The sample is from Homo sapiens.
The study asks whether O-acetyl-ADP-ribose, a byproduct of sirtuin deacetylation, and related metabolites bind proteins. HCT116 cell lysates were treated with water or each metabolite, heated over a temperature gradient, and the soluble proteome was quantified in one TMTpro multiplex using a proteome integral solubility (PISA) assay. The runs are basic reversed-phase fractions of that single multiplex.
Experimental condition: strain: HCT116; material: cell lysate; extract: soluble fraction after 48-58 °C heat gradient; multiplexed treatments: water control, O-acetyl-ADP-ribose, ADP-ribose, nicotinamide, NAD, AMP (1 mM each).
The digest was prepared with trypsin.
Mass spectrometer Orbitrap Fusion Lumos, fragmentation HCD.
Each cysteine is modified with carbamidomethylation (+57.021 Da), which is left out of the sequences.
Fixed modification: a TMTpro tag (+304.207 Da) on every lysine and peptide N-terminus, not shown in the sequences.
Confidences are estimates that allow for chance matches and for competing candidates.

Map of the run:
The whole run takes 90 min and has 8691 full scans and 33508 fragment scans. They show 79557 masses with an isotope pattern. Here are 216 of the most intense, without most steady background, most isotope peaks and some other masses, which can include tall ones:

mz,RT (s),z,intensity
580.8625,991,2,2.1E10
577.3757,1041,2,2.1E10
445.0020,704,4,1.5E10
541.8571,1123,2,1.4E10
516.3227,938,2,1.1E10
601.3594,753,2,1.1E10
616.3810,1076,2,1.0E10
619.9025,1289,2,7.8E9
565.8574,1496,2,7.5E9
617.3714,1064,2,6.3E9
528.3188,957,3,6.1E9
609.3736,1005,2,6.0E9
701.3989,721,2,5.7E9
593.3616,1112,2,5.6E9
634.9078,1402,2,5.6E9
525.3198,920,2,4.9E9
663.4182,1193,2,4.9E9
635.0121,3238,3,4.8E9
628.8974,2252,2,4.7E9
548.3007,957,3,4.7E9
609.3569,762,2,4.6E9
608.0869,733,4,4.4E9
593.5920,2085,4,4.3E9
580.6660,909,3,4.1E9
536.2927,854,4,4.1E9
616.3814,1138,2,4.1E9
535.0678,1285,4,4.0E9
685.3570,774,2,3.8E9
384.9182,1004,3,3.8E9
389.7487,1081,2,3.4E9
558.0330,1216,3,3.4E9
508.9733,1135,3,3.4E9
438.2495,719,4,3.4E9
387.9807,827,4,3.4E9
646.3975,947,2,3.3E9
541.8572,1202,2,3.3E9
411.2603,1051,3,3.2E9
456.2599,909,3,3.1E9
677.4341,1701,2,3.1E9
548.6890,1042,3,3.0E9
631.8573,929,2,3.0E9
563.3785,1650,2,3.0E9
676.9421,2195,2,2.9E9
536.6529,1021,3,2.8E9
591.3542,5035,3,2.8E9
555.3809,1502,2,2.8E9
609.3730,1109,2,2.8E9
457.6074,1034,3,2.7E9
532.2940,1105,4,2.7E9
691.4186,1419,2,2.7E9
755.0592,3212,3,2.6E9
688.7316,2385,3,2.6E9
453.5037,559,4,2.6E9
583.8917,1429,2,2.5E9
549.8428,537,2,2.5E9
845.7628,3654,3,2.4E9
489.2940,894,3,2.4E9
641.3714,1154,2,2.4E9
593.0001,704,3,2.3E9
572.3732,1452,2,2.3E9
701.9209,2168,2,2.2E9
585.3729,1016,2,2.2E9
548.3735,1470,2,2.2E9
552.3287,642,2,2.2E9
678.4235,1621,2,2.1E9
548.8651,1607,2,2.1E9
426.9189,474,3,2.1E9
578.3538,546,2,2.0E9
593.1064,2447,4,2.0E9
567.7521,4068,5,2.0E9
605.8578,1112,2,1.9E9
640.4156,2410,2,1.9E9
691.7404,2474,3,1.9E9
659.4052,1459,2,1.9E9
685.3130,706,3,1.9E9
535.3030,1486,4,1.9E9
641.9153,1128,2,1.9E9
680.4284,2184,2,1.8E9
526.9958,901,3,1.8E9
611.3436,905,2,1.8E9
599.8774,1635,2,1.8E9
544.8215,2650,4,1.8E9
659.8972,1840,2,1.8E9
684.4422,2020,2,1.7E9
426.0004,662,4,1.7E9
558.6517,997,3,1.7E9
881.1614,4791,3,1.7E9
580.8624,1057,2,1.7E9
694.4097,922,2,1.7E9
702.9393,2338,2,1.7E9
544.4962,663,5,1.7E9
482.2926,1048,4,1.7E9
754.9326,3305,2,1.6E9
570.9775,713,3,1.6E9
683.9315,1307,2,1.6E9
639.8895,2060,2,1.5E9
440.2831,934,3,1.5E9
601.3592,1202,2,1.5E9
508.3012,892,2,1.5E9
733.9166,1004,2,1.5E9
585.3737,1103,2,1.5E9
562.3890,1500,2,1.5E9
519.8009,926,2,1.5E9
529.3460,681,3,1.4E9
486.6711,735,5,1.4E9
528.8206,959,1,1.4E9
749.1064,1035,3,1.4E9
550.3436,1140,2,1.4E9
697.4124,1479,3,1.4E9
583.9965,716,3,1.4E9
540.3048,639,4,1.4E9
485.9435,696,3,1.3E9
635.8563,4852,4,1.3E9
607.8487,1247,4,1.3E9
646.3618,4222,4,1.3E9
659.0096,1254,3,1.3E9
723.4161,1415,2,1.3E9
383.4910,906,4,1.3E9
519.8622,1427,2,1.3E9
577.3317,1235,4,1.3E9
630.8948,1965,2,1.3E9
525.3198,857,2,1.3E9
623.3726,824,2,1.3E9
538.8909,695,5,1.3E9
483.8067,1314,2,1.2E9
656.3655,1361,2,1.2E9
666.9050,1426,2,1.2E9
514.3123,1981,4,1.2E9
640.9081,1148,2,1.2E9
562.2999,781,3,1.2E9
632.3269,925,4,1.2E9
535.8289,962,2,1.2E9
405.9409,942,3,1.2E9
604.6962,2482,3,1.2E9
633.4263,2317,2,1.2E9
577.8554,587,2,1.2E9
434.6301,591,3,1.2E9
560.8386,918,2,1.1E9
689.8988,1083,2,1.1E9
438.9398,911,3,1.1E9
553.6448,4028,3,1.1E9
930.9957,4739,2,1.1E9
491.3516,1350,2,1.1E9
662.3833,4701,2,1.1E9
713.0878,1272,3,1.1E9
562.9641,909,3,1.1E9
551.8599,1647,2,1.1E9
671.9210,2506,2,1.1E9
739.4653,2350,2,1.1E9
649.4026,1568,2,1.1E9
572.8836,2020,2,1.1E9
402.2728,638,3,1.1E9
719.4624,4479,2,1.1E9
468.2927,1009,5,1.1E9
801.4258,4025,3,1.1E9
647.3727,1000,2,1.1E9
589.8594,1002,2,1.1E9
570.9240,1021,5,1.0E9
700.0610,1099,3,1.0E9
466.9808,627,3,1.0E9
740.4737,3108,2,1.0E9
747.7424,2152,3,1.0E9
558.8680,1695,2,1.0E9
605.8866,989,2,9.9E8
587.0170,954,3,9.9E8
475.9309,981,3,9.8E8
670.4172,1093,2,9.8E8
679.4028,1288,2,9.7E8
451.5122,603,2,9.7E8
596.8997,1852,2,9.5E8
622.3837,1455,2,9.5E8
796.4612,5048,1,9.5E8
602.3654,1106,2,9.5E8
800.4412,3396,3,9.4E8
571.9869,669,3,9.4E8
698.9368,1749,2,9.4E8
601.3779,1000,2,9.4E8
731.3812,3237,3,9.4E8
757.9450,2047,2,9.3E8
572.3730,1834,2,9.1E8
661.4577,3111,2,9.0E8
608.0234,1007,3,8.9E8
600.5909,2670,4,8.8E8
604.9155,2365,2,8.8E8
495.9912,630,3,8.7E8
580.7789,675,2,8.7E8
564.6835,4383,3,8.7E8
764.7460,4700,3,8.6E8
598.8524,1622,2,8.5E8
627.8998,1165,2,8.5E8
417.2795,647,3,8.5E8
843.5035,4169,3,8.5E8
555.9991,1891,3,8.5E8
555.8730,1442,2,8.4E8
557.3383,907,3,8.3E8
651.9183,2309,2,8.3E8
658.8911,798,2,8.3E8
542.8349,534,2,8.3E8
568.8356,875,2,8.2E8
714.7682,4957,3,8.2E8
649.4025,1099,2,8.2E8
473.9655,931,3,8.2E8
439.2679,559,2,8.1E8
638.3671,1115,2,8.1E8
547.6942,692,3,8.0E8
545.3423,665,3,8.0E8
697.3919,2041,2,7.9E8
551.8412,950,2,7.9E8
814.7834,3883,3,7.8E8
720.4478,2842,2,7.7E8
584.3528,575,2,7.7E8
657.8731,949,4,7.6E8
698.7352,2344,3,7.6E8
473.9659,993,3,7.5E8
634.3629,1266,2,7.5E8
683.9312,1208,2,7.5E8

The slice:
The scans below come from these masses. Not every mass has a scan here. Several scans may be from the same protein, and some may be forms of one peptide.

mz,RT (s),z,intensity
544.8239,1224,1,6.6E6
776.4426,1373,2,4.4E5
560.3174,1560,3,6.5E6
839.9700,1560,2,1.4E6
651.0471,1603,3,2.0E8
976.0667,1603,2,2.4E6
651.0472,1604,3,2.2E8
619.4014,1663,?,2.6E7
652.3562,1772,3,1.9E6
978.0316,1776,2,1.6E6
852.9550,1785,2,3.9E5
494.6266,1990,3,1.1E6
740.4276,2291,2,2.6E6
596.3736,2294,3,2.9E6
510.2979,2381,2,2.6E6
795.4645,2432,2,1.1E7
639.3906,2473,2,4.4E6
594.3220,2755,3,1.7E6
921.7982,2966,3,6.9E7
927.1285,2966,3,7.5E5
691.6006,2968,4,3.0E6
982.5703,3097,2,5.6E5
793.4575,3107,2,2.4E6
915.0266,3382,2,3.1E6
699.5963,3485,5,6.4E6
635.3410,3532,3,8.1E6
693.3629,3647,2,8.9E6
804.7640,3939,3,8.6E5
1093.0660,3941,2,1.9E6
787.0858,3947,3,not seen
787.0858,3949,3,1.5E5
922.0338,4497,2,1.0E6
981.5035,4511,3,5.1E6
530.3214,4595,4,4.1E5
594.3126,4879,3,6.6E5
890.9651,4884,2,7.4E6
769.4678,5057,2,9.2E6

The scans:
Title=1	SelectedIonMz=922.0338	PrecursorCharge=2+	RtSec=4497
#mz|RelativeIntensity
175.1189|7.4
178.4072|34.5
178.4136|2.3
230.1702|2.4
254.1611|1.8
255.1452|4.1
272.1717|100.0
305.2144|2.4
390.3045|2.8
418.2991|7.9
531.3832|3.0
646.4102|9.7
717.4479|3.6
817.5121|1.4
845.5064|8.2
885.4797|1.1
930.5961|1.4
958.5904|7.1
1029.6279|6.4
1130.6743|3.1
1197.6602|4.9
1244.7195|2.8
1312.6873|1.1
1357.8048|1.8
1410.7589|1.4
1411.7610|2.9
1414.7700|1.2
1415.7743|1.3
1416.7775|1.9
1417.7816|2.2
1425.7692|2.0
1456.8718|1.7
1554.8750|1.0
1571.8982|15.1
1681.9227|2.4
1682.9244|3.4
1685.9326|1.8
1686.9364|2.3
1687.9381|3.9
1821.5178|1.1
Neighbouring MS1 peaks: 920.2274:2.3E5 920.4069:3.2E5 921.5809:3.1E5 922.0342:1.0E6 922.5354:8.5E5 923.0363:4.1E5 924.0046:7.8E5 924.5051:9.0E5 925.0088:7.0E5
Likeliest peptide: LLDAQLATGGIVDPR
Est. probability: 99%
Peaks accounted for: [(175.1189, "y1"), (254.1611, "y2-H2O"), (255.1452, "y2-NH3"), (272.1717, "y2"), (305.2144, "whole tag"), (390.3045, "a1"), (418.2991, "b1"), (531.3832, "b2"), (646.4102, "b3"), (717.4479, "b4"), (817.5121, "a5"), (845.5064, "b5"), (885.4797, "y9"), (930.5961, "a6"), (958.5904, "b6"), (1029.6279, "b7"), (1130.6743, "b8"), (1197.6602, "y12"), (1244.7195, "b10"), (1312.6873, "y13"), (1357.8048, "b11"), (1425.7692, "y14"), (1456.8718, "b12"), (1554.8750, "b13-NH3"), (1571.8982, "b13")]

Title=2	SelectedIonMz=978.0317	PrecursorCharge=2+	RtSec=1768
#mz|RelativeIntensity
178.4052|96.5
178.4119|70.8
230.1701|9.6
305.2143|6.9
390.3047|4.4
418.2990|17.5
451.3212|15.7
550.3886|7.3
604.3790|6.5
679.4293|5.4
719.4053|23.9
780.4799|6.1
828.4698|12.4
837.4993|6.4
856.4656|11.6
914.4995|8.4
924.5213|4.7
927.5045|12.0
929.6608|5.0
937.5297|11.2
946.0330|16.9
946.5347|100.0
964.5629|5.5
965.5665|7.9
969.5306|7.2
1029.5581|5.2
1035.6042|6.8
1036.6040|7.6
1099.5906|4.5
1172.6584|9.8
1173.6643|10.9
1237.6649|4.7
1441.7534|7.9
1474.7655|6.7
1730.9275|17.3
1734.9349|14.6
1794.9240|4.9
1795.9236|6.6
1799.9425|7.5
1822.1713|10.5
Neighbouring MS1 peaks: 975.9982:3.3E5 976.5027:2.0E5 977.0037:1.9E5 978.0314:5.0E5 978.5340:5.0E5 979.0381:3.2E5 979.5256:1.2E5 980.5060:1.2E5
Likeliest peptide: LWDHATM[Oxidation]TEVK
Est. probability: 99%
Peaks accounted for: [(305.2143, "whole tag"), (390.3047, "a1"), (418.2990, "b1"), (451.3212, "y1"), (550.3886, "y2"), (604.3790, "b2"), (679.4293, "y3"), (719.4053, "b3"), (780.4799, "y4"), (828.4698, "a4"), (856.4656, "b4"), (927.5045, "b5"), (946.0330, "precursor-CH4SO++"), (964.5629, "y6-CH4SO"), (1035.6042, "y7-CH4SO"), (1036.6040, "y7-CH4SO isotope"), (1099.5906, "y7"), (1172.6584, "y8-CH4SO"), (1173.6643, "y8-CH4SO isotope")]

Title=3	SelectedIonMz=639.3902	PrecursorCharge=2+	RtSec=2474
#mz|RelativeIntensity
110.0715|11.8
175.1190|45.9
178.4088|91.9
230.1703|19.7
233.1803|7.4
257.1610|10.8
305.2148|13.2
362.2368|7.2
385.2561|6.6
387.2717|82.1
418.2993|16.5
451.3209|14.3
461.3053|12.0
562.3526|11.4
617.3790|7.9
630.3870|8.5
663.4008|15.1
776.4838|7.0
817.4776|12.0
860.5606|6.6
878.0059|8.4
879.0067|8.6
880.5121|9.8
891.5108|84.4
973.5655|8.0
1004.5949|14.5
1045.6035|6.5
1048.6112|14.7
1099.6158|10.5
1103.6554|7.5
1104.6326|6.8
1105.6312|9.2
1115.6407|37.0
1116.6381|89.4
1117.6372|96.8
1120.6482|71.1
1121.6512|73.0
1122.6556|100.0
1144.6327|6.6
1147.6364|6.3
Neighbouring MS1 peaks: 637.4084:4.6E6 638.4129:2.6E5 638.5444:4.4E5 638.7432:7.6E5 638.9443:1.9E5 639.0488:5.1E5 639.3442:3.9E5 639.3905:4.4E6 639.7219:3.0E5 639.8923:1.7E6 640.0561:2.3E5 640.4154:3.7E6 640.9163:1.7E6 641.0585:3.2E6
Likeliest peptide: GVTTLDIVR
Est. probability: 99%
Peaks accounted for: [(175.1190, "y1"), (257.1610, "y2-NH3"), (305.2148, "whole tag"), (362.2368, "b1"), (387.2717, "y3"), (461.3053, "b2"), (562.3526, "b3"), (630.3870, "precursor-H2O++"), (663.4008, "b4"), (776.4838, "b5"), (817.4776, "y7"), (891.5108, "b6"), (1004.5949, "b7"), (1103.6554, "b8")]

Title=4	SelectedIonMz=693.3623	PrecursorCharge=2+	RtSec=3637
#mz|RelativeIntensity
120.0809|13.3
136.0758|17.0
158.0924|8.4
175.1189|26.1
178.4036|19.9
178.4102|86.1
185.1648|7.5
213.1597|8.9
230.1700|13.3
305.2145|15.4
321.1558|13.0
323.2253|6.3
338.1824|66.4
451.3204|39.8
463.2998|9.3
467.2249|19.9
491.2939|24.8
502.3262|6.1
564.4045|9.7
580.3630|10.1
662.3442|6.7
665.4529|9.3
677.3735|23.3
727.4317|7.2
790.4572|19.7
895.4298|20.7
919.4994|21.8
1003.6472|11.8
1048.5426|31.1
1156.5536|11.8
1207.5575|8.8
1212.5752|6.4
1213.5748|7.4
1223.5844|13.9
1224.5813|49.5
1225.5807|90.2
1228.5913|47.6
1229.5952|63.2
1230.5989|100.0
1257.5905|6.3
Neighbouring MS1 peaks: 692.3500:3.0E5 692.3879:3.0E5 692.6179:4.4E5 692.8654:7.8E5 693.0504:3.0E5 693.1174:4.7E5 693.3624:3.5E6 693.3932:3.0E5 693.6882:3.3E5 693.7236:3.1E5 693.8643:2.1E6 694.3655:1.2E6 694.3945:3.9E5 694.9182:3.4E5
Likeliest peptide: WWLEEYR
Est. probability: 99%
Peaks accounted for: [(136.0758, "immonium Y"), (158.0924, "y1-NH3"), (175.1189, "y1"), (305.2145, "whole tag"), (321.1558, "y2-NH3"), (338.1824, "y2"), (463.2998, "a1"), (467.2249, "y3"), (491.2939, "b1"), (677.3735, "b2"), (790.4572, "b3"), (895.4298, "y6"), (919.4994, "b4"), (1048.5426, "b5")]

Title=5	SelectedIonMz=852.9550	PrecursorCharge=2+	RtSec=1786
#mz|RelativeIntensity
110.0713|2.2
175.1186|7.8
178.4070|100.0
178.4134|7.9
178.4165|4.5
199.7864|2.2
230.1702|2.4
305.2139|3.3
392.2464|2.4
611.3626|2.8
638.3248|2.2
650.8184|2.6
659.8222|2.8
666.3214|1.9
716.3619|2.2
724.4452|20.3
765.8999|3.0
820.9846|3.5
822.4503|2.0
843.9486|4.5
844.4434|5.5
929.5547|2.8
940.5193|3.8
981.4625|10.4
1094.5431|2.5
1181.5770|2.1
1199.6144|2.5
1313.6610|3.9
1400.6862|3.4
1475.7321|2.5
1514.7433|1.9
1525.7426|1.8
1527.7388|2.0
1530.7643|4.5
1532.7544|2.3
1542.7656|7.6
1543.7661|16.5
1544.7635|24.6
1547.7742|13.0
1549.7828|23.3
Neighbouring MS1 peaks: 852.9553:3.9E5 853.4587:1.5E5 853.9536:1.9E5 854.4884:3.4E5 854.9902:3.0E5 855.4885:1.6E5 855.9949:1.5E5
Likeliest peptide: SNCVTDISHLVR
Est. probability: 99%
Peaks accounted for: [(110.0713, "immonium H"), (175.1186, "y1"), (305.2139, "whole tag"), (392.2464, "b1"), (611.3626, "y5"), (638.3248, "a3"), (650.8184, "b9-H2O++"), (659.8222, "b9++"), (666.3214, "b3"), (716.3619, "b10++"), (724.4452, "y6"), (765.8999, "b11++"), (822.4503, "y7-NH3"), (843.9486, "precursor-H2O++"), (844.4434, "precursor-NH3++"), (940.5193, "y8"), (981.4625, "b6"), (1094.5431, "b7"), (1181.5770, "b8"), (1199.6144, "y10"), (1313.6610, "y11")]

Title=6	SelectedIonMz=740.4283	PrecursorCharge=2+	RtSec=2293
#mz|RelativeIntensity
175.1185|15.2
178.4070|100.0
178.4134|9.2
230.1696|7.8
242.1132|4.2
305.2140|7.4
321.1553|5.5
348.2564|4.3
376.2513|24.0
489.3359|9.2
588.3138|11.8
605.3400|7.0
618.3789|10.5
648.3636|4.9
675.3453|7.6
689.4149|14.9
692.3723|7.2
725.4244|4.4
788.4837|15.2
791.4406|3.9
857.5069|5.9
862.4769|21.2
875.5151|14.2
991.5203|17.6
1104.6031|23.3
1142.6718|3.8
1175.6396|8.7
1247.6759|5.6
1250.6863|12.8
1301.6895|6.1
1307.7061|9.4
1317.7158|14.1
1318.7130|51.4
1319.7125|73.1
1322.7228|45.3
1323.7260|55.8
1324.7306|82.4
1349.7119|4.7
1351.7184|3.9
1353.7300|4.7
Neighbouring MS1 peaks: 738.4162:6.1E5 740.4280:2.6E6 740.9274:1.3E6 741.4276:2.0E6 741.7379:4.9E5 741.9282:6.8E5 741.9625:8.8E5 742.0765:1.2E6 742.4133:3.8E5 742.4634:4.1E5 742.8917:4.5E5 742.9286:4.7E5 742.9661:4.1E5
Likeliest peptide: AIEAVSPGLYR
Est. probability: 99%
Peaks accounted for: [(175.1185, "y1"), (242.1132, "internal SPG"), (305.2140, "whole tag"), (321.1553, "y2-NH3"), (348.2564, "a1"), (376.2513, "b1"), (489.3359, "b2"), (588.3138, "y5-NH3"), (605.3400, "y5"), (618.3789, "b3"), (675.3453, "y6-NH3"), (689.4149, "b4"), (692.3723, "y6"), (788.4837, "b5"), (791.4406, "y7"), (857.5069, "b6-H2O"), (862.4769, "y8"), (875.5151, "b6"), (991.5203, "y9"), (1104.6031, "y10"), (1142.6718, "b9")]

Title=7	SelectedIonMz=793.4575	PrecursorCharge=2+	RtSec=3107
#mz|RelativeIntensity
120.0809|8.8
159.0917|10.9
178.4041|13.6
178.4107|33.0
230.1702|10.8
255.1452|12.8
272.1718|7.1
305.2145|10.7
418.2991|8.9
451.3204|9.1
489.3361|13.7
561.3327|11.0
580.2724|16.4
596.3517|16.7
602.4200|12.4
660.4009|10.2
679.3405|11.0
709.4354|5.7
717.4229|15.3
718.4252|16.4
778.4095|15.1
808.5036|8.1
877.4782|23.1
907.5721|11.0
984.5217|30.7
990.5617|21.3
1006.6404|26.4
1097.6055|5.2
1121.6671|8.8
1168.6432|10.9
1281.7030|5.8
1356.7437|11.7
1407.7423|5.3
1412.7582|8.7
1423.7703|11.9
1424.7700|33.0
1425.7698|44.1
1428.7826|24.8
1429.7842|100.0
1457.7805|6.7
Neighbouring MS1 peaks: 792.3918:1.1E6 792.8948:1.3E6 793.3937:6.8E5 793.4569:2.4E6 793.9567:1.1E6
Likeliest peptide: CDVVVIPAGVPR
Est. probability: 99%
Peaks accounted for: [(255.1452, "y2-NH3"), (272.1718, "y2"), (305.2145, "whole tag"), (561.3327, "y11++"), (580.2724, "b2"), (596.3517, "y6"), (679.3405, "b3"), (709.4354, "y7"), (778.4095, "b4"), (808.5036, "y8"), (877.4782, "b5"), (907.5721, "y9"), (990.5617, "b6"), (1006.6404, "y10"), (1121.6671, "y11")]

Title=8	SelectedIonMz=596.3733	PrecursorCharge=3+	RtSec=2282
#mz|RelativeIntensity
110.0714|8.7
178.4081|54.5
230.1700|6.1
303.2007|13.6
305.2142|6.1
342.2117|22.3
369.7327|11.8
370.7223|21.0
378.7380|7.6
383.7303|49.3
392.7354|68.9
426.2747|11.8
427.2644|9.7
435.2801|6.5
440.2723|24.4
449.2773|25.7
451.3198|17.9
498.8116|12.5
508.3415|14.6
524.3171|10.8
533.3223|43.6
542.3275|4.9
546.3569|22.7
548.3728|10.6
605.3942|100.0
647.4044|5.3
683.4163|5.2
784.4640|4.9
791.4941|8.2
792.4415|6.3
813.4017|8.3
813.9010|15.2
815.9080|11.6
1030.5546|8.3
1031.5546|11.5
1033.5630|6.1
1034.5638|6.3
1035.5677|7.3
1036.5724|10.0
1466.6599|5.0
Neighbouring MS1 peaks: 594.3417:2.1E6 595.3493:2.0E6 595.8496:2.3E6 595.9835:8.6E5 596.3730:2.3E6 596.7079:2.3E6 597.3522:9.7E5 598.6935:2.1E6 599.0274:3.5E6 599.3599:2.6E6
Likeliest peptide: LQHTLVSVPGK
Est. probability: 99%
Peaks accounted for: [(110.0714, "immonium H"), (303.2007, "y3++"), (305.2142, "whole tag"), (342.2117, "b3++"), (383.7303, "b4-H2O++"), (392.7354, "b4++"), (440.2723, "b5-H2O++"), (449.2773, "b5++"), (451.3198, "y1"), (498.8116, "b6++"), (508.3415, "y2"), (533.3223, "b7-H2O++"), (542.3275, "b7++"), (546.3569, "b2"), (605.3942, "y3"), (683.4163, "b3"), (784.4640, "b4"), (791.4941, "y5")]

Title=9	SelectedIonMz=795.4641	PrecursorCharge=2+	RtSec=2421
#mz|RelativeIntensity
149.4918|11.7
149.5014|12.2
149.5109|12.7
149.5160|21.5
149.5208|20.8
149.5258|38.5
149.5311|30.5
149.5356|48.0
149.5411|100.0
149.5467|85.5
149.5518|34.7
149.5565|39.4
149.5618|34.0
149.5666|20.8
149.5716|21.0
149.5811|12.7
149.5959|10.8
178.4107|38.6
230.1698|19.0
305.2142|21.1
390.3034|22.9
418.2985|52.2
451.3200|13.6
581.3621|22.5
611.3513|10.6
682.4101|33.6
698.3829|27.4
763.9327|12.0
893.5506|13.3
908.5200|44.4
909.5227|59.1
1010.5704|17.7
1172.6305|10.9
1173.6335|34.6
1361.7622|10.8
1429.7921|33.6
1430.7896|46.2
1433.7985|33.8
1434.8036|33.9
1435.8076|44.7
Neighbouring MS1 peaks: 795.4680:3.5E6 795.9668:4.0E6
Likeliest peptide: IYTPISCK
Est. probability: 99%
Peaks accounted for: [(305.2142, "whole tag"), (390.3034, "a1"), (418.2985, "b1"), (451.3200, "y1"), (581.3621, "b2"), (611.3513, "y2"), (682.4101, "b3"), (698.3829, "y3"), (908.5200, "y5"), (1172.6305, "y7")]

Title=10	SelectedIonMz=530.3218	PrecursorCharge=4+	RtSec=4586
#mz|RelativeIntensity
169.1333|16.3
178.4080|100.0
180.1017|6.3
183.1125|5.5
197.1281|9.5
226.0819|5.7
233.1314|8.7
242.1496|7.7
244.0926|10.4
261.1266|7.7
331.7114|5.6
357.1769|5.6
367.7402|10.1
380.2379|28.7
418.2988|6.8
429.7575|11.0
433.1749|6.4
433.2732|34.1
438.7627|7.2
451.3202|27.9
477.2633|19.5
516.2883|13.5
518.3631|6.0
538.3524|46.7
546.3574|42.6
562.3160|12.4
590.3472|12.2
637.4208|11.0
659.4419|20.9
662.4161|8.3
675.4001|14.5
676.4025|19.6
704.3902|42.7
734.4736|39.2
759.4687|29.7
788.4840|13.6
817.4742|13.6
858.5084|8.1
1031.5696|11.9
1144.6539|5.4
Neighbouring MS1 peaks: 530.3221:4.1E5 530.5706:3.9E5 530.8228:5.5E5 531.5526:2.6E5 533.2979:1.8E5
Likeliest peptide: none found

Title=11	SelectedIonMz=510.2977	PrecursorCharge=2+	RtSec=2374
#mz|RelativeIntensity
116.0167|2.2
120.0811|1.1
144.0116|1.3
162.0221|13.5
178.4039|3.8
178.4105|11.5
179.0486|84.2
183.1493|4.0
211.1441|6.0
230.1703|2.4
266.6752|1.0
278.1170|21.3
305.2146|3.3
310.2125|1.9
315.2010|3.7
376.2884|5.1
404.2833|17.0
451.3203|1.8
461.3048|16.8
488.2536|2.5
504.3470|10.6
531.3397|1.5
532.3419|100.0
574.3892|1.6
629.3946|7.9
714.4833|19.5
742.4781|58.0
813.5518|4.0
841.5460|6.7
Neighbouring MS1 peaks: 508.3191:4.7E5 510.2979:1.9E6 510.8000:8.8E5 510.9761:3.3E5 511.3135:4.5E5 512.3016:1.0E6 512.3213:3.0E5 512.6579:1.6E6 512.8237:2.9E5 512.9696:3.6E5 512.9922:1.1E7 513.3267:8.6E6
Likeliest peptide: VGAPLVC
Est. probability: 99%
Peaks accounted for: [(179.0486, "y1"), (183.1493, "internal PL-CO"), (211.1441, "internal PL"), (278.1170, "y2"), (305.2146, "whole tag"), (310.2125, "internal PLV"), (376.2884, "a1"), (404.2833, "b1"), (461.3048, "b2"), (488.2536, "y4"), (504.3470, "a3"), (532.3419, "b3"), (629.3946, "b4"), (714.4833, "a5"), (742.4781, "b5"), (813.5518, "a6"), (841.5460, "b6")]

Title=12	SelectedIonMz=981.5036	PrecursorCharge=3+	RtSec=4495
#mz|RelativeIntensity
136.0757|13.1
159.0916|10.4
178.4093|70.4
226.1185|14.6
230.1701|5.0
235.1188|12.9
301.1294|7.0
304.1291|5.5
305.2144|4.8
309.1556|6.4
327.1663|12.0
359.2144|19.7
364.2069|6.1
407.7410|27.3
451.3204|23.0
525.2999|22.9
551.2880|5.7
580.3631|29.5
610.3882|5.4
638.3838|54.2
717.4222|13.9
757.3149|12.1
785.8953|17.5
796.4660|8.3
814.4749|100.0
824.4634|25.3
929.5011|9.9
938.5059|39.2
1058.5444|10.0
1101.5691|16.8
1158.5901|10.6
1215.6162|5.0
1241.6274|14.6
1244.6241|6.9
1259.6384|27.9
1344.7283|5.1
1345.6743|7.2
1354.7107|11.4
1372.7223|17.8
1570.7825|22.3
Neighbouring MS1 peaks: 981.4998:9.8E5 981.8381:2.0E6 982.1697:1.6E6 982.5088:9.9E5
Likeliest peptide: GYIWNYGTLPQTWEDPHEK
Est. probability: 99%
Peaks accounted for: [(136.0757, "immonium Y"), (159.0916, "immonium W"), (226.1185, "internal PQ"), (235.1188, "internal PH"), (301.1294, "internal WN"), (305.2144, "whole tag"), (309.1556, "internal PQT-H2O"), (327.1663, "internal PQT"), (359.2144, "y3++"), (407.7410, "y4++"), (451.3204, "y1"), (525.2999, "b2"), (580.3631, "y2"), (610.3882, "a3"), (638.3838, "b3"), (717.4222, "y3"), (757.3149, "internal PQTWED"), (785.8953, "y10++"), (796.4660, "y4-H2O"), (814.4749, "y4"), (824.4634, "b4"), (929.5011, "y5"), (938.5059, "b5"), (1058.5444, "y6"), (1101.5691, "b6"), (1158.5901, "b7"), (1241.6274, "b8-H2O"), (1244.6241, "y7"), (1259.6384, "b8"), (1344.7283, "a9"), (1345.6743, "y8"), (1354.7107, "b9-H2O"), (1372.7223, "b9"), (1570.7825, "y10")]

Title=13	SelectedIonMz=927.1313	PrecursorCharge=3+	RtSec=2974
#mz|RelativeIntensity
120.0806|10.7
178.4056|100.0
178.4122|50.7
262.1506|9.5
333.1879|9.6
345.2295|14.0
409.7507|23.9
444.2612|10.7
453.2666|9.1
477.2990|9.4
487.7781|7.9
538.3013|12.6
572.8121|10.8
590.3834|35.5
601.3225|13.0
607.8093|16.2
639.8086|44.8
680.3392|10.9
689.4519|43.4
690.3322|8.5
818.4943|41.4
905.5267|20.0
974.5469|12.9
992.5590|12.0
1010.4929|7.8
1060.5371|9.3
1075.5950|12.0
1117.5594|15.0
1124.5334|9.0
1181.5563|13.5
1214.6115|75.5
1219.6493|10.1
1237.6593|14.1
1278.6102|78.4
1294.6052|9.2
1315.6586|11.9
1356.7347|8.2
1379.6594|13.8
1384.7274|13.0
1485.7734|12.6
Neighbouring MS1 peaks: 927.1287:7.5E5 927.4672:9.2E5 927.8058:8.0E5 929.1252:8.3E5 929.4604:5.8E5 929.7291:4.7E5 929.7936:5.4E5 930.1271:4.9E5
Likeliest peptide: ATLVESSTSGFTPGGGGSSVSM[Dioxidation]IASR
Est. probability: 35%
Peaks accounted for: [(120.0806, "immonium F"), (262.1506, "y2"), (333.1879, "y3"), (477.2990, "b2"), (590.3834, "b3"), (689.4519, "b4"), (818.4943, "b5"), (905.5267, "b6"), (974.5469, "b7-H2O"), (992.5590, "b7"), (1075.5950, "b8-H2O"), (1219.6493, "b10-H2O"), (1237.6593, "b10"), (1294.6052, "y14"), (1356.7347, "a11"), (1384.7274, "b11"), (1485.7734, "b12")]

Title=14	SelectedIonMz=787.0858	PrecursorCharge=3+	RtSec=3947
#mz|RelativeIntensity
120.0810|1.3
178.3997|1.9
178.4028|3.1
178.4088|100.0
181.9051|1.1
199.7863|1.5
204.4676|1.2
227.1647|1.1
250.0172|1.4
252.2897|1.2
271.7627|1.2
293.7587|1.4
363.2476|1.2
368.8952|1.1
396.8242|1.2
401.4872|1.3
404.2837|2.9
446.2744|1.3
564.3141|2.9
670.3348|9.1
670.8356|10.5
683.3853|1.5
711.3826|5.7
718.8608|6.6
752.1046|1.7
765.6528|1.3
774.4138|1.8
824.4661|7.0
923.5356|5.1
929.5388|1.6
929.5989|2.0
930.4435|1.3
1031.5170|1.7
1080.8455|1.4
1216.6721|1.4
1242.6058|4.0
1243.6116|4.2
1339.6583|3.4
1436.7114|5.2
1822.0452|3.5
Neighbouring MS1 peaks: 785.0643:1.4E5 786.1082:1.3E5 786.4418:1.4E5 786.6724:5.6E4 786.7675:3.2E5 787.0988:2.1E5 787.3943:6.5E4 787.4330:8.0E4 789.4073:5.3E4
Likeliest peptide: VCFLVPPPNQEAQEAVTR
Est. probability: 99%
Peaks accounted for: [(120.0810, "immonium F"), (404.2837, "b1"), (446.2744, "y4"), (564.3141, "b2"), (670.3348, "y12++"), (670.8356, "y12++ isotope"), (683.3853, "a3"), (711.3826, "b3"), (718.8608, "y13++"), (774.4138, "y7"), (824.4661, "b4"), (923.5356, "b5"), (1031.5170, "y9"), (1242.6058, "y11"), (1243.6116, "y11 isotope"), (1339.6583, "y12"), (1436.7114, "y13")]

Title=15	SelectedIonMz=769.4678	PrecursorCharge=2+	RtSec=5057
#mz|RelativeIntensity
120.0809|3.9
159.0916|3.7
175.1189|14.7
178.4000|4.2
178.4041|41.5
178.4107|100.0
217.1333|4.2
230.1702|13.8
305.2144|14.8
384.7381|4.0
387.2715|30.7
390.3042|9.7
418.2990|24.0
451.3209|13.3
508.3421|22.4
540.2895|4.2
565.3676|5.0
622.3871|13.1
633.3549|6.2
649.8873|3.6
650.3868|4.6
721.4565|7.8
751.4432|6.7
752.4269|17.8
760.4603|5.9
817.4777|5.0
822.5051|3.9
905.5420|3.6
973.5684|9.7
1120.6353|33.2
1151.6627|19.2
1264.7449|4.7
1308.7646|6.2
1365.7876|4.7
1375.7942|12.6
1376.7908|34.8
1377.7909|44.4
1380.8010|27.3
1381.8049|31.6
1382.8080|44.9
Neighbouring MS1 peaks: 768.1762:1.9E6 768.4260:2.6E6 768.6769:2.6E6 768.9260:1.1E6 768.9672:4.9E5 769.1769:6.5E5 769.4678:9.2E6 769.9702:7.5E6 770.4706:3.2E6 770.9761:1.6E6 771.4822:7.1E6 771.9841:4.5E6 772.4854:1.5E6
Against scan 3, this peptide measures about 260.16 Da heavier. Shared peaks include that scan's y1, y3 and y7. Moved by the same mass: scan 3's b1 to 622.3871 (b3 here), b2 to 721.4565 (b4 here), b3 to 822.5051 (b5 here), b6 to 1151.6627 (b8 here), b7 to 1264.7449 (b9 here).
Likeliest peptide: IFGVTTLDIVR
Est. probability: 99%
Peaks accounted for: [(120.0809, "immonium F"), (175.1189, "y1"), (305.2144, "whole tag"), (387.2715, "y3"), (390.3042, "a1"), (418.2990, "b1"), (565.3676, "b2"), (622.3871, "b3"), (721.4565, "b4"), (760.4603, "precursor-H2O++"), (817.4777, "y7"), (822.5051, "b5"), (905.5420, "b6-H2O"), (973.5684, "y9"), (1120.6353, "y10"), (1151.6627, "b8"), (1264.7449, "b9")]

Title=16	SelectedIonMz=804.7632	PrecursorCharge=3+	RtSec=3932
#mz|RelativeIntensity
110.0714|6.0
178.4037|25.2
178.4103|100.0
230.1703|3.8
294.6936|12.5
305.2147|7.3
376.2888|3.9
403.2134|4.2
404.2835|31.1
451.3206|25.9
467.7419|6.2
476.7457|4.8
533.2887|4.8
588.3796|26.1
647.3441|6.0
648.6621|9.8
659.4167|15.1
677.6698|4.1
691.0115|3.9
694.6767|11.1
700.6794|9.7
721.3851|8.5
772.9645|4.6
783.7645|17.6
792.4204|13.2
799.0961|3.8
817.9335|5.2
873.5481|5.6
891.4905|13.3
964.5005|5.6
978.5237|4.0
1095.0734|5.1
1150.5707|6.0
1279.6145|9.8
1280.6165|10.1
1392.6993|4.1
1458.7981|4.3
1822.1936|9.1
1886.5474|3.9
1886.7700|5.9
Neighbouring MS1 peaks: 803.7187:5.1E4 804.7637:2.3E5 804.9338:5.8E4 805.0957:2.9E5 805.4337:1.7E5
Likeliest peptide: VW[Oxidation]DAVSGDELM[Oxidation]TLAHK
Est. probability: 75%
Peaks accounted for: [(110.0714, "immonium H"), (294.6936, "y2++"), (305.2147, "whole tag"), (376.2888, "a1"), (404.2835, "b1"), (451.3206, "y1"), (588.3796, "y2"), (659.4167, "y3"), (721.3851, "b3"), (792.4204, "b4"), (873.5481, "y5"), (891.4905, "b5"), (978.5237, "b6"), (1150.5707, "b8"), (1279.6145, "b9"), (1280.6165, "b9 isotope"), (1392.6993, "b10")]

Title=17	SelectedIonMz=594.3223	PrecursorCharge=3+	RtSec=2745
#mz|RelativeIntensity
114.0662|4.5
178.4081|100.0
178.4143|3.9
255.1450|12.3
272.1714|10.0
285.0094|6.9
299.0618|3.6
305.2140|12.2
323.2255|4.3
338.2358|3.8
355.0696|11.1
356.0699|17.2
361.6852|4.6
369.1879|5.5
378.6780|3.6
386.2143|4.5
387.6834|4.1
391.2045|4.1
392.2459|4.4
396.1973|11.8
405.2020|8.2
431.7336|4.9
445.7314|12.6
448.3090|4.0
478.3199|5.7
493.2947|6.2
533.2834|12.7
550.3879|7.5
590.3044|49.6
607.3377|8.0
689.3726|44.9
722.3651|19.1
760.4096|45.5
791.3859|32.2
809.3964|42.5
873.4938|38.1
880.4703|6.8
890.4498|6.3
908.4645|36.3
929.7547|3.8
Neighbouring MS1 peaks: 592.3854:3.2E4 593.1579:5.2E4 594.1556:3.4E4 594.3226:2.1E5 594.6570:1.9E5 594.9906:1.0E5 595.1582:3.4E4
Likeliest peptide: STNDSVLAVGFNPR
Est. probability: 99%
Peaks accounted for: [(255.1450, "y2-NH3"), (272.1714, "y2"), (305.2140, "whole tag"), (369.1879, "y3-NH3"), (386.2143, "y3"), (392.2459, "b1"), (493.2947, "b2"), (533.2834, "y4"), (590.3044, "y5"), (607.3377, "b3"), (689.3726, "y6"), (722.3651, "b4"), (760.4096, "y7"), (791.3859, "b5-H2O"), (809.3964, "b5"), (873.4938, "y8"), (880.4703, "a6"), (890.4498, "b6-H2O"), (908.4645, "b6")]

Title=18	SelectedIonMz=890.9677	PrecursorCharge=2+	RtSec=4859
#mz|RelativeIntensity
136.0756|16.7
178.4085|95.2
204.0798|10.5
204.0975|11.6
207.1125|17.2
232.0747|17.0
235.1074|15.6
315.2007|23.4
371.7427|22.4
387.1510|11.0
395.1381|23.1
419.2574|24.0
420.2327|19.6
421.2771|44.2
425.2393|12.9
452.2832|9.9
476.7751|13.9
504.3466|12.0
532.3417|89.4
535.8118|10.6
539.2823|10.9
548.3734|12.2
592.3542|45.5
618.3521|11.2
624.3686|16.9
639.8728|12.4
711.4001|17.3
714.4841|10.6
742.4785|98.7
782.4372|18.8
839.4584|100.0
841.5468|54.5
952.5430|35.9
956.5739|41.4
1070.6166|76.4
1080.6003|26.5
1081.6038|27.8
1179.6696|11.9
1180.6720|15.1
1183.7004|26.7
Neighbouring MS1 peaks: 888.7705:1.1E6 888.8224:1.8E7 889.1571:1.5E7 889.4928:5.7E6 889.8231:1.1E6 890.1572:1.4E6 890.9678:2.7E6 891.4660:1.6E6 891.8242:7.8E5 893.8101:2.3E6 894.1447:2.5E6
Likeliest peptide: NLPLVDNICAYAN
Est. probability: 99%
Peaks accounted for: [(136.0756, "immonium Y"), (204.0975, "y2"), (395.1381, "internal CAY"), (419.2574, "b1"), (425.2393, "internal PLVD"), (504.3466, "a2"), (532.3417, "b2"), (539.2823, "internal PLVDN"), (714.4841, "a4"), (742.4785, "b4"), (841.5468, "b5"), (956.5739, "b6"), (1070.6166, "b7"), (1183.7004, "b8")]

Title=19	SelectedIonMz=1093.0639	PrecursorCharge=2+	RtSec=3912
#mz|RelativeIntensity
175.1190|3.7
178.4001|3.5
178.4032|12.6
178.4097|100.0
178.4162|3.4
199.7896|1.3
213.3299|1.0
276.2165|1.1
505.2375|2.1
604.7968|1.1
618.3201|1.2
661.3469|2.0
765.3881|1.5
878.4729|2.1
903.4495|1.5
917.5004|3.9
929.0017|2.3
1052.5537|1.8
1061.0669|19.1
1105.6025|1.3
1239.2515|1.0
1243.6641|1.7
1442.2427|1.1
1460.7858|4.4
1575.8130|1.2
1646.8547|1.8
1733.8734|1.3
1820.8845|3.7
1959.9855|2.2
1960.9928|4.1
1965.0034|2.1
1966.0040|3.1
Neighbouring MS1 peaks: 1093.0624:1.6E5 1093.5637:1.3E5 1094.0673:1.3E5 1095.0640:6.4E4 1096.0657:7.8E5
Likeliest peptide: M[Oxidation]SADNQLQVIFITNDR
Est. probability: 90%
Peaks accounted for: [(175.1190, "y1"), (505.2375, "y4"), (618.3201, "y5"), (661.3469, "b4-CH4SO"), (765.3881, "y6"), (878.4729, "y7"), (903.4495, "b6-CH4SO"), (1061.0669, "precursor-CH4SO++"), (1105.6025, "y9"), (1243.6641, "b9-CH4SO"), (1460.7858, "y12"), (1575.8130, "y13"), (1646.8547, "y14"), (1733.8734, "y15")]

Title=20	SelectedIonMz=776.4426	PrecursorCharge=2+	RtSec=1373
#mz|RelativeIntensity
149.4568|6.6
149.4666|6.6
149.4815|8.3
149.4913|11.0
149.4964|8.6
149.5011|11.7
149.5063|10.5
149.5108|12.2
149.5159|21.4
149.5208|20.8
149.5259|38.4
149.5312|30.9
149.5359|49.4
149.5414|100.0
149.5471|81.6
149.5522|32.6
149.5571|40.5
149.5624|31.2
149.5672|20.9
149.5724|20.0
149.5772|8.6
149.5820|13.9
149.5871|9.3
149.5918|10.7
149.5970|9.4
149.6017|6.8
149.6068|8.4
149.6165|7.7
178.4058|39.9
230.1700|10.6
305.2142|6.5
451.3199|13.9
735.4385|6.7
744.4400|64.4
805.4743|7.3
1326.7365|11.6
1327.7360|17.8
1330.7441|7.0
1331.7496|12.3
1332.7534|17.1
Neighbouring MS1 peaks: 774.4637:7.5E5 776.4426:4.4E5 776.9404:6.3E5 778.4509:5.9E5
Likeliest peptide: SM[Oxidation]FTSNLK
Est. probability: 60%
Peaks accounted for: [(305.2142, "whole tag"), (451.3199, "y1"), (744.4400, "precursor-CH4SO++")]

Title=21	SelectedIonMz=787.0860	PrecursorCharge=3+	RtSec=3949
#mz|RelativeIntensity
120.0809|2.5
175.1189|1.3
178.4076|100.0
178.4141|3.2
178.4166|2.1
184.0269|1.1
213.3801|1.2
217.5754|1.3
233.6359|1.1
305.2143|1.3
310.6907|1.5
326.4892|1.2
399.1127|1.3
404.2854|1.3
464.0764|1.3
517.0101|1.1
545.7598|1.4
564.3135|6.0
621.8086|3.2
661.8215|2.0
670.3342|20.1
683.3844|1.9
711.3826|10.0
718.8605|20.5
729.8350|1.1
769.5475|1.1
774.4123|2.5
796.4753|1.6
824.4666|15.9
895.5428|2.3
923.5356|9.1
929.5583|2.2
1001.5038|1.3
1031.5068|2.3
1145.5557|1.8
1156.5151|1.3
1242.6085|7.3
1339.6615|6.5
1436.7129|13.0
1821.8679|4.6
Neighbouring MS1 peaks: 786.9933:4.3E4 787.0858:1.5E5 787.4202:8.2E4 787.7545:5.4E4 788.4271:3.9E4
The same precursor as scan 14 and at about the same time. Shared peaks include that scan's b5, y7, y9, y11, y12, y12++, y13 and y13++.
Likeliest peptide: VCFLVPPPNQEAQEAVTR
Est. probability: 99%
Peaks accounted for: [(120.0809, "immonium F"), (175.1189, "y1"), (305.2143, "whole tag"), (404.2854, "b1"), (564.3135, "b2"), (621.8086, "y11++"), (661.8215, "y12-NH3++"), (670.3342, "y12++"), (683.3844, "a3"), (711.3826, "b3"), (718.8605, "y13++"), (774.4123, "y7"), (796.4753, "a4"), (824.4666, "b4"), (895.5428, "a5"), (923.5356, "b5"), (1031.5068, "y9"), (1145.5557, "y10"), (1242.6085, "y11"), (1339.6615, "y12"), (1436.7129, "y13")]

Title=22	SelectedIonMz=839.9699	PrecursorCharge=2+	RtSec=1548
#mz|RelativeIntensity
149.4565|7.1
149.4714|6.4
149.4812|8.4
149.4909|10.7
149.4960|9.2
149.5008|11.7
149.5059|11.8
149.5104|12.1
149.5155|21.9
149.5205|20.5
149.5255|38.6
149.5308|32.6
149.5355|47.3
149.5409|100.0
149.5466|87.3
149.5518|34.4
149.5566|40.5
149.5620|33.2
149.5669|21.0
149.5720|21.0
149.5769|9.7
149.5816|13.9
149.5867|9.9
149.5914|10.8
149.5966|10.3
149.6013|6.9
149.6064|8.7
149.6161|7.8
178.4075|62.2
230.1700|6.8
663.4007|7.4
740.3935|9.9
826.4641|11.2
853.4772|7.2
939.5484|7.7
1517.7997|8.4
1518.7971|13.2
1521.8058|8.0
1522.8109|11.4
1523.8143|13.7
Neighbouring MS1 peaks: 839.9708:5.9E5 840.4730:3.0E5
Likeliest peptide: GTTVYLCEK
Est. probability: 90%
Peaks accounted for: [(663.4007, "b4"), (740.3935, "y3"), (826.4641, "b5"), (853.4772, "y4"), (939.5484, "b6")]

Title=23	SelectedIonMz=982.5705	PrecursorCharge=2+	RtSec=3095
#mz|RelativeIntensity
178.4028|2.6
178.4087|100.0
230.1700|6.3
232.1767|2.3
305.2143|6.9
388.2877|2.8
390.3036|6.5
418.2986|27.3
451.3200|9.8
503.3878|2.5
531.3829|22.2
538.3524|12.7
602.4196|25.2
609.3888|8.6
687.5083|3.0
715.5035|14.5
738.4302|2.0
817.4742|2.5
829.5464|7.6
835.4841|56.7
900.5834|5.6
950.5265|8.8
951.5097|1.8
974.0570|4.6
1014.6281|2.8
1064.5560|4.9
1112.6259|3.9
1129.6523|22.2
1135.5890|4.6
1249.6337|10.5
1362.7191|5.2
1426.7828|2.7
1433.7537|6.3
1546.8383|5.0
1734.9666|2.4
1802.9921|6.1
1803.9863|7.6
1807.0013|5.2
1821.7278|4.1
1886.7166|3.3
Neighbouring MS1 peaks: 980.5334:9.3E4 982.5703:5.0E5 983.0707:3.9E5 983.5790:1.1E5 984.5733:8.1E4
Likeliest peptide: LIAINANDPEASK
Est. probability: 99%
Peaks accounted for: [(305.2143, "whole tag"), (390.3036, "a1"), (418.2986, "b1"), (451.3200, "y1"), (503.3878, "a2"), (531.3829, "b2"), (538.3524, "y2"), (602.4196, "b3"), (609.3888, "y3"), (687.5083, "a4"), (715.5035, "b4"), (738.4302, "y4"), (817.4742, "y5-H2O"), (829.5464, "b5"), (835.4841, "y5"), (900.5834, "b6"), (974.0570, "precursor-NH3++"), (1014.6281, "b7"), (1064.5560, "y7"), (1112.6259, "b8-NH3"), (1129.6523, "b8"), (1135.5890, "y8"), (1249.6337, "y9"), (1362.7191, "y10"), (1426.7828, "b11"), (1433.7537, "y11"), (1546.8383, "y12")]

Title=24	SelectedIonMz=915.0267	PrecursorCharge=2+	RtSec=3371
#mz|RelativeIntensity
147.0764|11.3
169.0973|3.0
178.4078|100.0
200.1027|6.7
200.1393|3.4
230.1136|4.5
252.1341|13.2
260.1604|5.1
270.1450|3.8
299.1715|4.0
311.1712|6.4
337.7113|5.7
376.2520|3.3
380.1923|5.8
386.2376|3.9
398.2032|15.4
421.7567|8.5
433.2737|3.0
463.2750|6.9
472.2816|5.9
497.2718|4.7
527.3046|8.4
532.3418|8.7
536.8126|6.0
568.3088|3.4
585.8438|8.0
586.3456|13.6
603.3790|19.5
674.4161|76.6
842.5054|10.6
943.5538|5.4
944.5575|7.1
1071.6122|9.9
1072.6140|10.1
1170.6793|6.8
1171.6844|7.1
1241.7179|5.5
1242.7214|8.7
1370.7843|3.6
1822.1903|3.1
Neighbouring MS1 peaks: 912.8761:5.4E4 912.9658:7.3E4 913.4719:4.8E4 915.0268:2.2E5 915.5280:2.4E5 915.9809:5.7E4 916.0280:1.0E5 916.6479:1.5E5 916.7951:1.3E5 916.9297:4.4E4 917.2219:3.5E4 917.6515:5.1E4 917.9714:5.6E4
Likeliest peptide: AGVAAPATQVAQVTLQ
Est. probability: 99%
Peaks accounted for: [(147.0764, "y1"), (252.1341, "internal PAT-H2O"), (260.1604, "y2"), (270.1450, "internal PAT"), (299.1715, "internal QVA"), (311.1712, "internal AAPA"), (376.2520, "b1"), (398.2032, "internal PATQ"), (433.2737, "b2"), (497.2718, "internal PATQV"), (532.3418, "b3"), (568.3088, "internal PATQVA"), (603.3790, "b4"), (674.4161, "b5"), (842.5054, "b7"), (943.5538, "b8"), (1071.6122, "b9"), (1072.6140, "b9 isotope"), (1170.6793, "b10"), (1171.6844, "b10 isotope"), (1241.7179, "b11")]

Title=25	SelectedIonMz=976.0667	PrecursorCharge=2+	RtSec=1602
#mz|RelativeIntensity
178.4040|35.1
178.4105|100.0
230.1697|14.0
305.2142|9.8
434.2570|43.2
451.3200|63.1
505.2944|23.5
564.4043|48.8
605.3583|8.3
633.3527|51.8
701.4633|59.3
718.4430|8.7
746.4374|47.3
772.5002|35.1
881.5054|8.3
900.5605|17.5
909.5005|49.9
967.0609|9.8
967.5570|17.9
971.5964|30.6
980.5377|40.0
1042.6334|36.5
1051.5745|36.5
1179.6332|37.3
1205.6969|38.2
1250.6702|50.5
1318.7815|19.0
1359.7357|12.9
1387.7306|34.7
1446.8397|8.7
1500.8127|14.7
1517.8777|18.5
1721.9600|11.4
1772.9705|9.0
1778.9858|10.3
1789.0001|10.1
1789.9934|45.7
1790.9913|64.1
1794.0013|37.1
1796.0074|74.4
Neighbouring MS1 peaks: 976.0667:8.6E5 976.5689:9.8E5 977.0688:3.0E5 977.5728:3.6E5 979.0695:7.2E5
Likeliest peptide: EAQLYAAQAHLK
Est. probability: 99%
Peaks accounted for: [(305.2142, "whole tag"), (434.2570, "b1"), (451.3200, "y1"), (505.2944, "b2"), (564.4043, "y2"), (605.3583, "a3"), (633.3527, "b3"), (701.4633, "y3"), (718.4430, "a4"), (746.4374, "b4"), (772.5002, "y4"), (881.5054, "a5"), (900.5605, "y5"), (909.5005, "b5"), (967.0609, "precursor-H2O++"), (967.5570, "precursor-NH3++"), (971.5964, "y6"), (980.5377, "b6"), (1042.6334, "y7"), (1051.5745, "b7"), (1179.6332, "b8"), (1205.6969, "y8"), (1250.6702, "b9"), (1318.7815, "y9"), (1359.7357, "a10"), (1387.7306, "b10"), (1446.8397, "y10"), (1500.8127, "b11"), (1517.8777, "y11")]

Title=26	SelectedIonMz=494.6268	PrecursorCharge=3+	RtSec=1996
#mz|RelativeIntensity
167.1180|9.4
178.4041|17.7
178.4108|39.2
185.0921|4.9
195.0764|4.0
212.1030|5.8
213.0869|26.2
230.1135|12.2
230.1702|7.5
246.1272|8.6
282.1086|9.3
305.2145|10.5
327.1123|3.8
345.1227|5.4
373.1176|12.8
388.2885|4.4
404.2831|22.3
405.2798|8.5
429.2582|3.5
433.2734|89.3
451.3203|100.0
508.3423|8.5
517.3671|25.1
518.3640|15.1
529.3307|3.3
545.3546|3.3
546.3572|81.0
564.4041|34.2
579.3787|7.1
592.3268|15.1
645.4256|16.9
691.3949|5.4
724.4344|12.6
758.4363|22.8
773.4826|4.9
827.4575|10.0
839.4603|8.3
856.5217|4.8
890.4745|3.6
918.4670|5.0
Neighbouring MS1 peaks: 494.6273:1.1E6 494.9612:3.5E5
Likeliest peptide: QLPDCLK
Est. probability: 99%
Peaks accounted for: [(185.0921, "internal PD-CO"), (213.0869, "internal PD"), (305.2145, "whole tag"), (373.1176, "internal PDC"), (405.2798, "a1"), (433.2734, "b1"), (451.3203, "y1"), (518.3640, "a2"), (529.3307, "b2-NH3"), (546.3572, "b2"), (564.4041, "y2"), (724.4344, "y3"), (758.4363, "b4"), (839.4603, "y4"), (890.4745, "a5"), (918.4670, "b5")]

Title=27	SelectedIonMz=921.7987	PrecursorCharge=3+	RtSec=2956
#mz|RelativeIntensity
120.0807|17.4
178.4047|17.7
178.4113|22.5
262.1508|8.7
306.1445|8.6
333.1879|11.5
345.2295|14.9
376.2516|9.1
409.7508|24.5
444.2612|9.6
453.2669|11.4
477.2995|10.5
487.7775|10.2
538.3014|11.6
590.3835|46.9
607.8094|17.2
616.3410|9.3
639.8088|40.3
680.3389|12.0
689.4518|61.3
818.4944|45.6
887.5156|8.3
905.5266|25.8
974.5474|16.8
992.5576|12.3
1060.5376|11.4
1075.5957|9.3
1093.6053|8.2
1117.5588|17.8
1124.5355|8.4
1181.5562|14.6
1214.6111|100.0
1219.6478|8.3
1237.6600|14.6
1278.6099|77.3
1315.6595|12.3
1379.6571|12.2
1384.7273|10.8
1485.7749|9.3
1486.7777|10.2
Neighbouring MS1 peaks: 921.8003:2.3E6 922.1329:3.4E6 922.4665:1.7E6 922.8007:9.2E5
Likeliest peptide: ATLVESSTSGFTPGGGGSSVSM[Oxidation]IASR
Est. probability: 99%
Peaks accounted for: [(120.0807, "immonium F"), (262.1508, "y2"), (306.1445, "internal GFT"), (333.1879, "y3"), (376.2516, "b1"), (477.2995, "b2"), (590.3835, "b3"), (607.8094, "y14-CH4SO++"), (616.3410, "y6-CH4SO"), (639.8088, "y14++"), (680.3389, "y6"), (689.4518, "b4"), (818.4944, "b5"), (887.5156, "b6-H2O"), (905.5266, "b6"), (974.5474, "b7-H2O"), (992.5576, "b7"), (1060.5376, "y12-CH4SO"), (1075.5957, "b8-H2O"), (1093.6053, "b8"), (1117.5588, "y13-CH4SO"), (1124.5355, "y12"), (1181.5562, "y13"), (1214.6111, "y14-CH4SO"), (1219.6478, "b10-H2O"), (1237.6600, "b10"), (1278.6099, "y14"), (1315.6595, "y15-CH4SO"), (1379.6571, "y15"), (1384.7273, "b11"), (1485.7749, "b12"), (1486.7777, "b12 isotope")]

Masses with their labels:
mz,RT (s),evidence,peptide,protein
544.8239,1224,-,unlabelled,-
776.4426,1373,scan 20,SM[Oxidation]FTSNLK (uncertain),"KBTBD4, if the peptide is right"
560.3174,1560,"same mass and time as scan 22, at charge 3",GTTVYLCEK,DIS3
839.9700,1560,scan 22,GTTVYLCEK,DIS3
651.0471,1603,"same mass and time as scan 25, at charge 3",EAQLYAAQAHLK,NASP
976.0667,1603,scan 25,EAQLYAAQAHLK,NASP
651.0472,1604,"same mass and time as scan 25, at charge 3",EAQLYAAQAHLK,NASP
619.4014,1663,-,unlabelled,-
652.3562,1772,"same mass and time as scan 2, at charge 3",LWDHATM[Oxidation]TEVK,STRAP
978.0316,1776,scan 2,LWDHATM[Oxidation]TEVK,STRAP
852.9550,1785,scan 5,SNCVTDISHLVR,NASP
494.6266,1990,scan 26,QLPDCLK,MDH2
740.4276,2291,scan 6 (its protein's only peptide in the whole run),AIEAVSPGLYR,ATP7A (rests on one peptide)
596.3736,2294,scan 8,LQHTLVSVPGK,KBTBD4
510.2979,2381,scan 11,VGAPLVC,ACSL3
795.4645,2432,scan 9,IYTPISCK,USP7
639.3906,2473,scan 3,GVTTLDIVR,MDH2
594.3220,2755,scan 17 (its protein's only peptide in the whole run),STNDSVLAVGFNPR,EML3 (rests on one peptide)
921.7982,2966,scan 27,ATLVESSTSGFTPGGGGSSVSM[Oxidation]IASR,NASP
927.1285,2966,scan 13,ATLVESSTSGFTPGGGGSSVSM[Dioxidation]IASR (only a guess),"NASP, if the peptide is right"
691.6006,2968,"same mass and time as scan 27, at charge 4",ATLVESSTSGFTPGGGGSSVSM[Oxidation]IASR,NASP
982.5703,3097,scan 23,LIAINANDPEASK,PPA2
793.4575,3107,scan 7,CDVVVIPAGVPR,MDH2
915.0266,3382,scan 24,AGVAAPATQVAQVTLQ,PLEC
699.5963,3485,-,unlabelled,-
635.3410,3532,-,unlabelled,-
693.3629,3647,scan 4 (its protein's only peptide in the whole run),WWLEEYR,GBE1 (rests on one peptide)
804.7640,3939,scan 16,VW[Oxidation]DAVSGDELM[Oxidation]TLAHK (uncertain),"STRAP, if the peptide is right"
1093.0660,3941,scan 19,M[Oxidation]SADNQLQVIFITNDR,DIS3
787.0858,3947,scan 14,VCFLVPPPNQEAQEAVTR,PLEC
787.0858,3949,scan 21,VCFLVPPPNQEAQEAVTR,PLEC
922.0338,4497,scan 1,LLDAQLATGGIVDPR,PLEC
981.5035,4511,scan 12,GYIWNYGTLPQTWEDPHEK,PPA2
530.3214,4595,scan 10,unlabelled,-
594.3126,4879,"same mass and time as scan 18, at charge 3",NLPLVDNICAYAN,ACSL3
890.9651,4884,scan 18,NLPLVDNICAYAN,ACSL3
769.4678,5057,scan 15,IFGVTTLDIVR,MDH2

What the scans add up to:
- Scans 1, 14, 21 and 24: 3 peptides of Plectin (PLEC, Q15149). These scans cover residues 631-646, 991-1008 and 3936-3950 of its 4684 residues.
- Scans 3, 7, 15 and 26: 4 peptides of Malate dehydrogenase, mitochondrial (MDH2, P40926). These scans cover residues 85-91, 93-104 and 166-176 of its 338 residues.
- Scans 5, 25 and 27: 3 peptides of Nuclear autoantigenic sperm protein (NASP, P49321). These scans cover residues 536-547, 672-697 and 706-717 of its 788 residues. Scan 13 may belong here too.
- Scans 11 and 18: 2 peptides of Fatty acid CoA ligase Acsl3 (ACSL3, O95573). These scans cover residues 497-503 and 603-615 of its 720 residues.
- Scans 12 and 23: 2 peptides of Inorganic pyrophosphatase 2, mitochondrial (PPA2, Q9H2U2). These scans cover residues 137-155 and 204-216 of its 334 residues.
- Scans 19 and 22: 2 peptides of Exosome complex exonuclease RRP44 (DIS3, Q9Y2L1). These scans cover residues 163-178 and 527-535 of its 958 residues.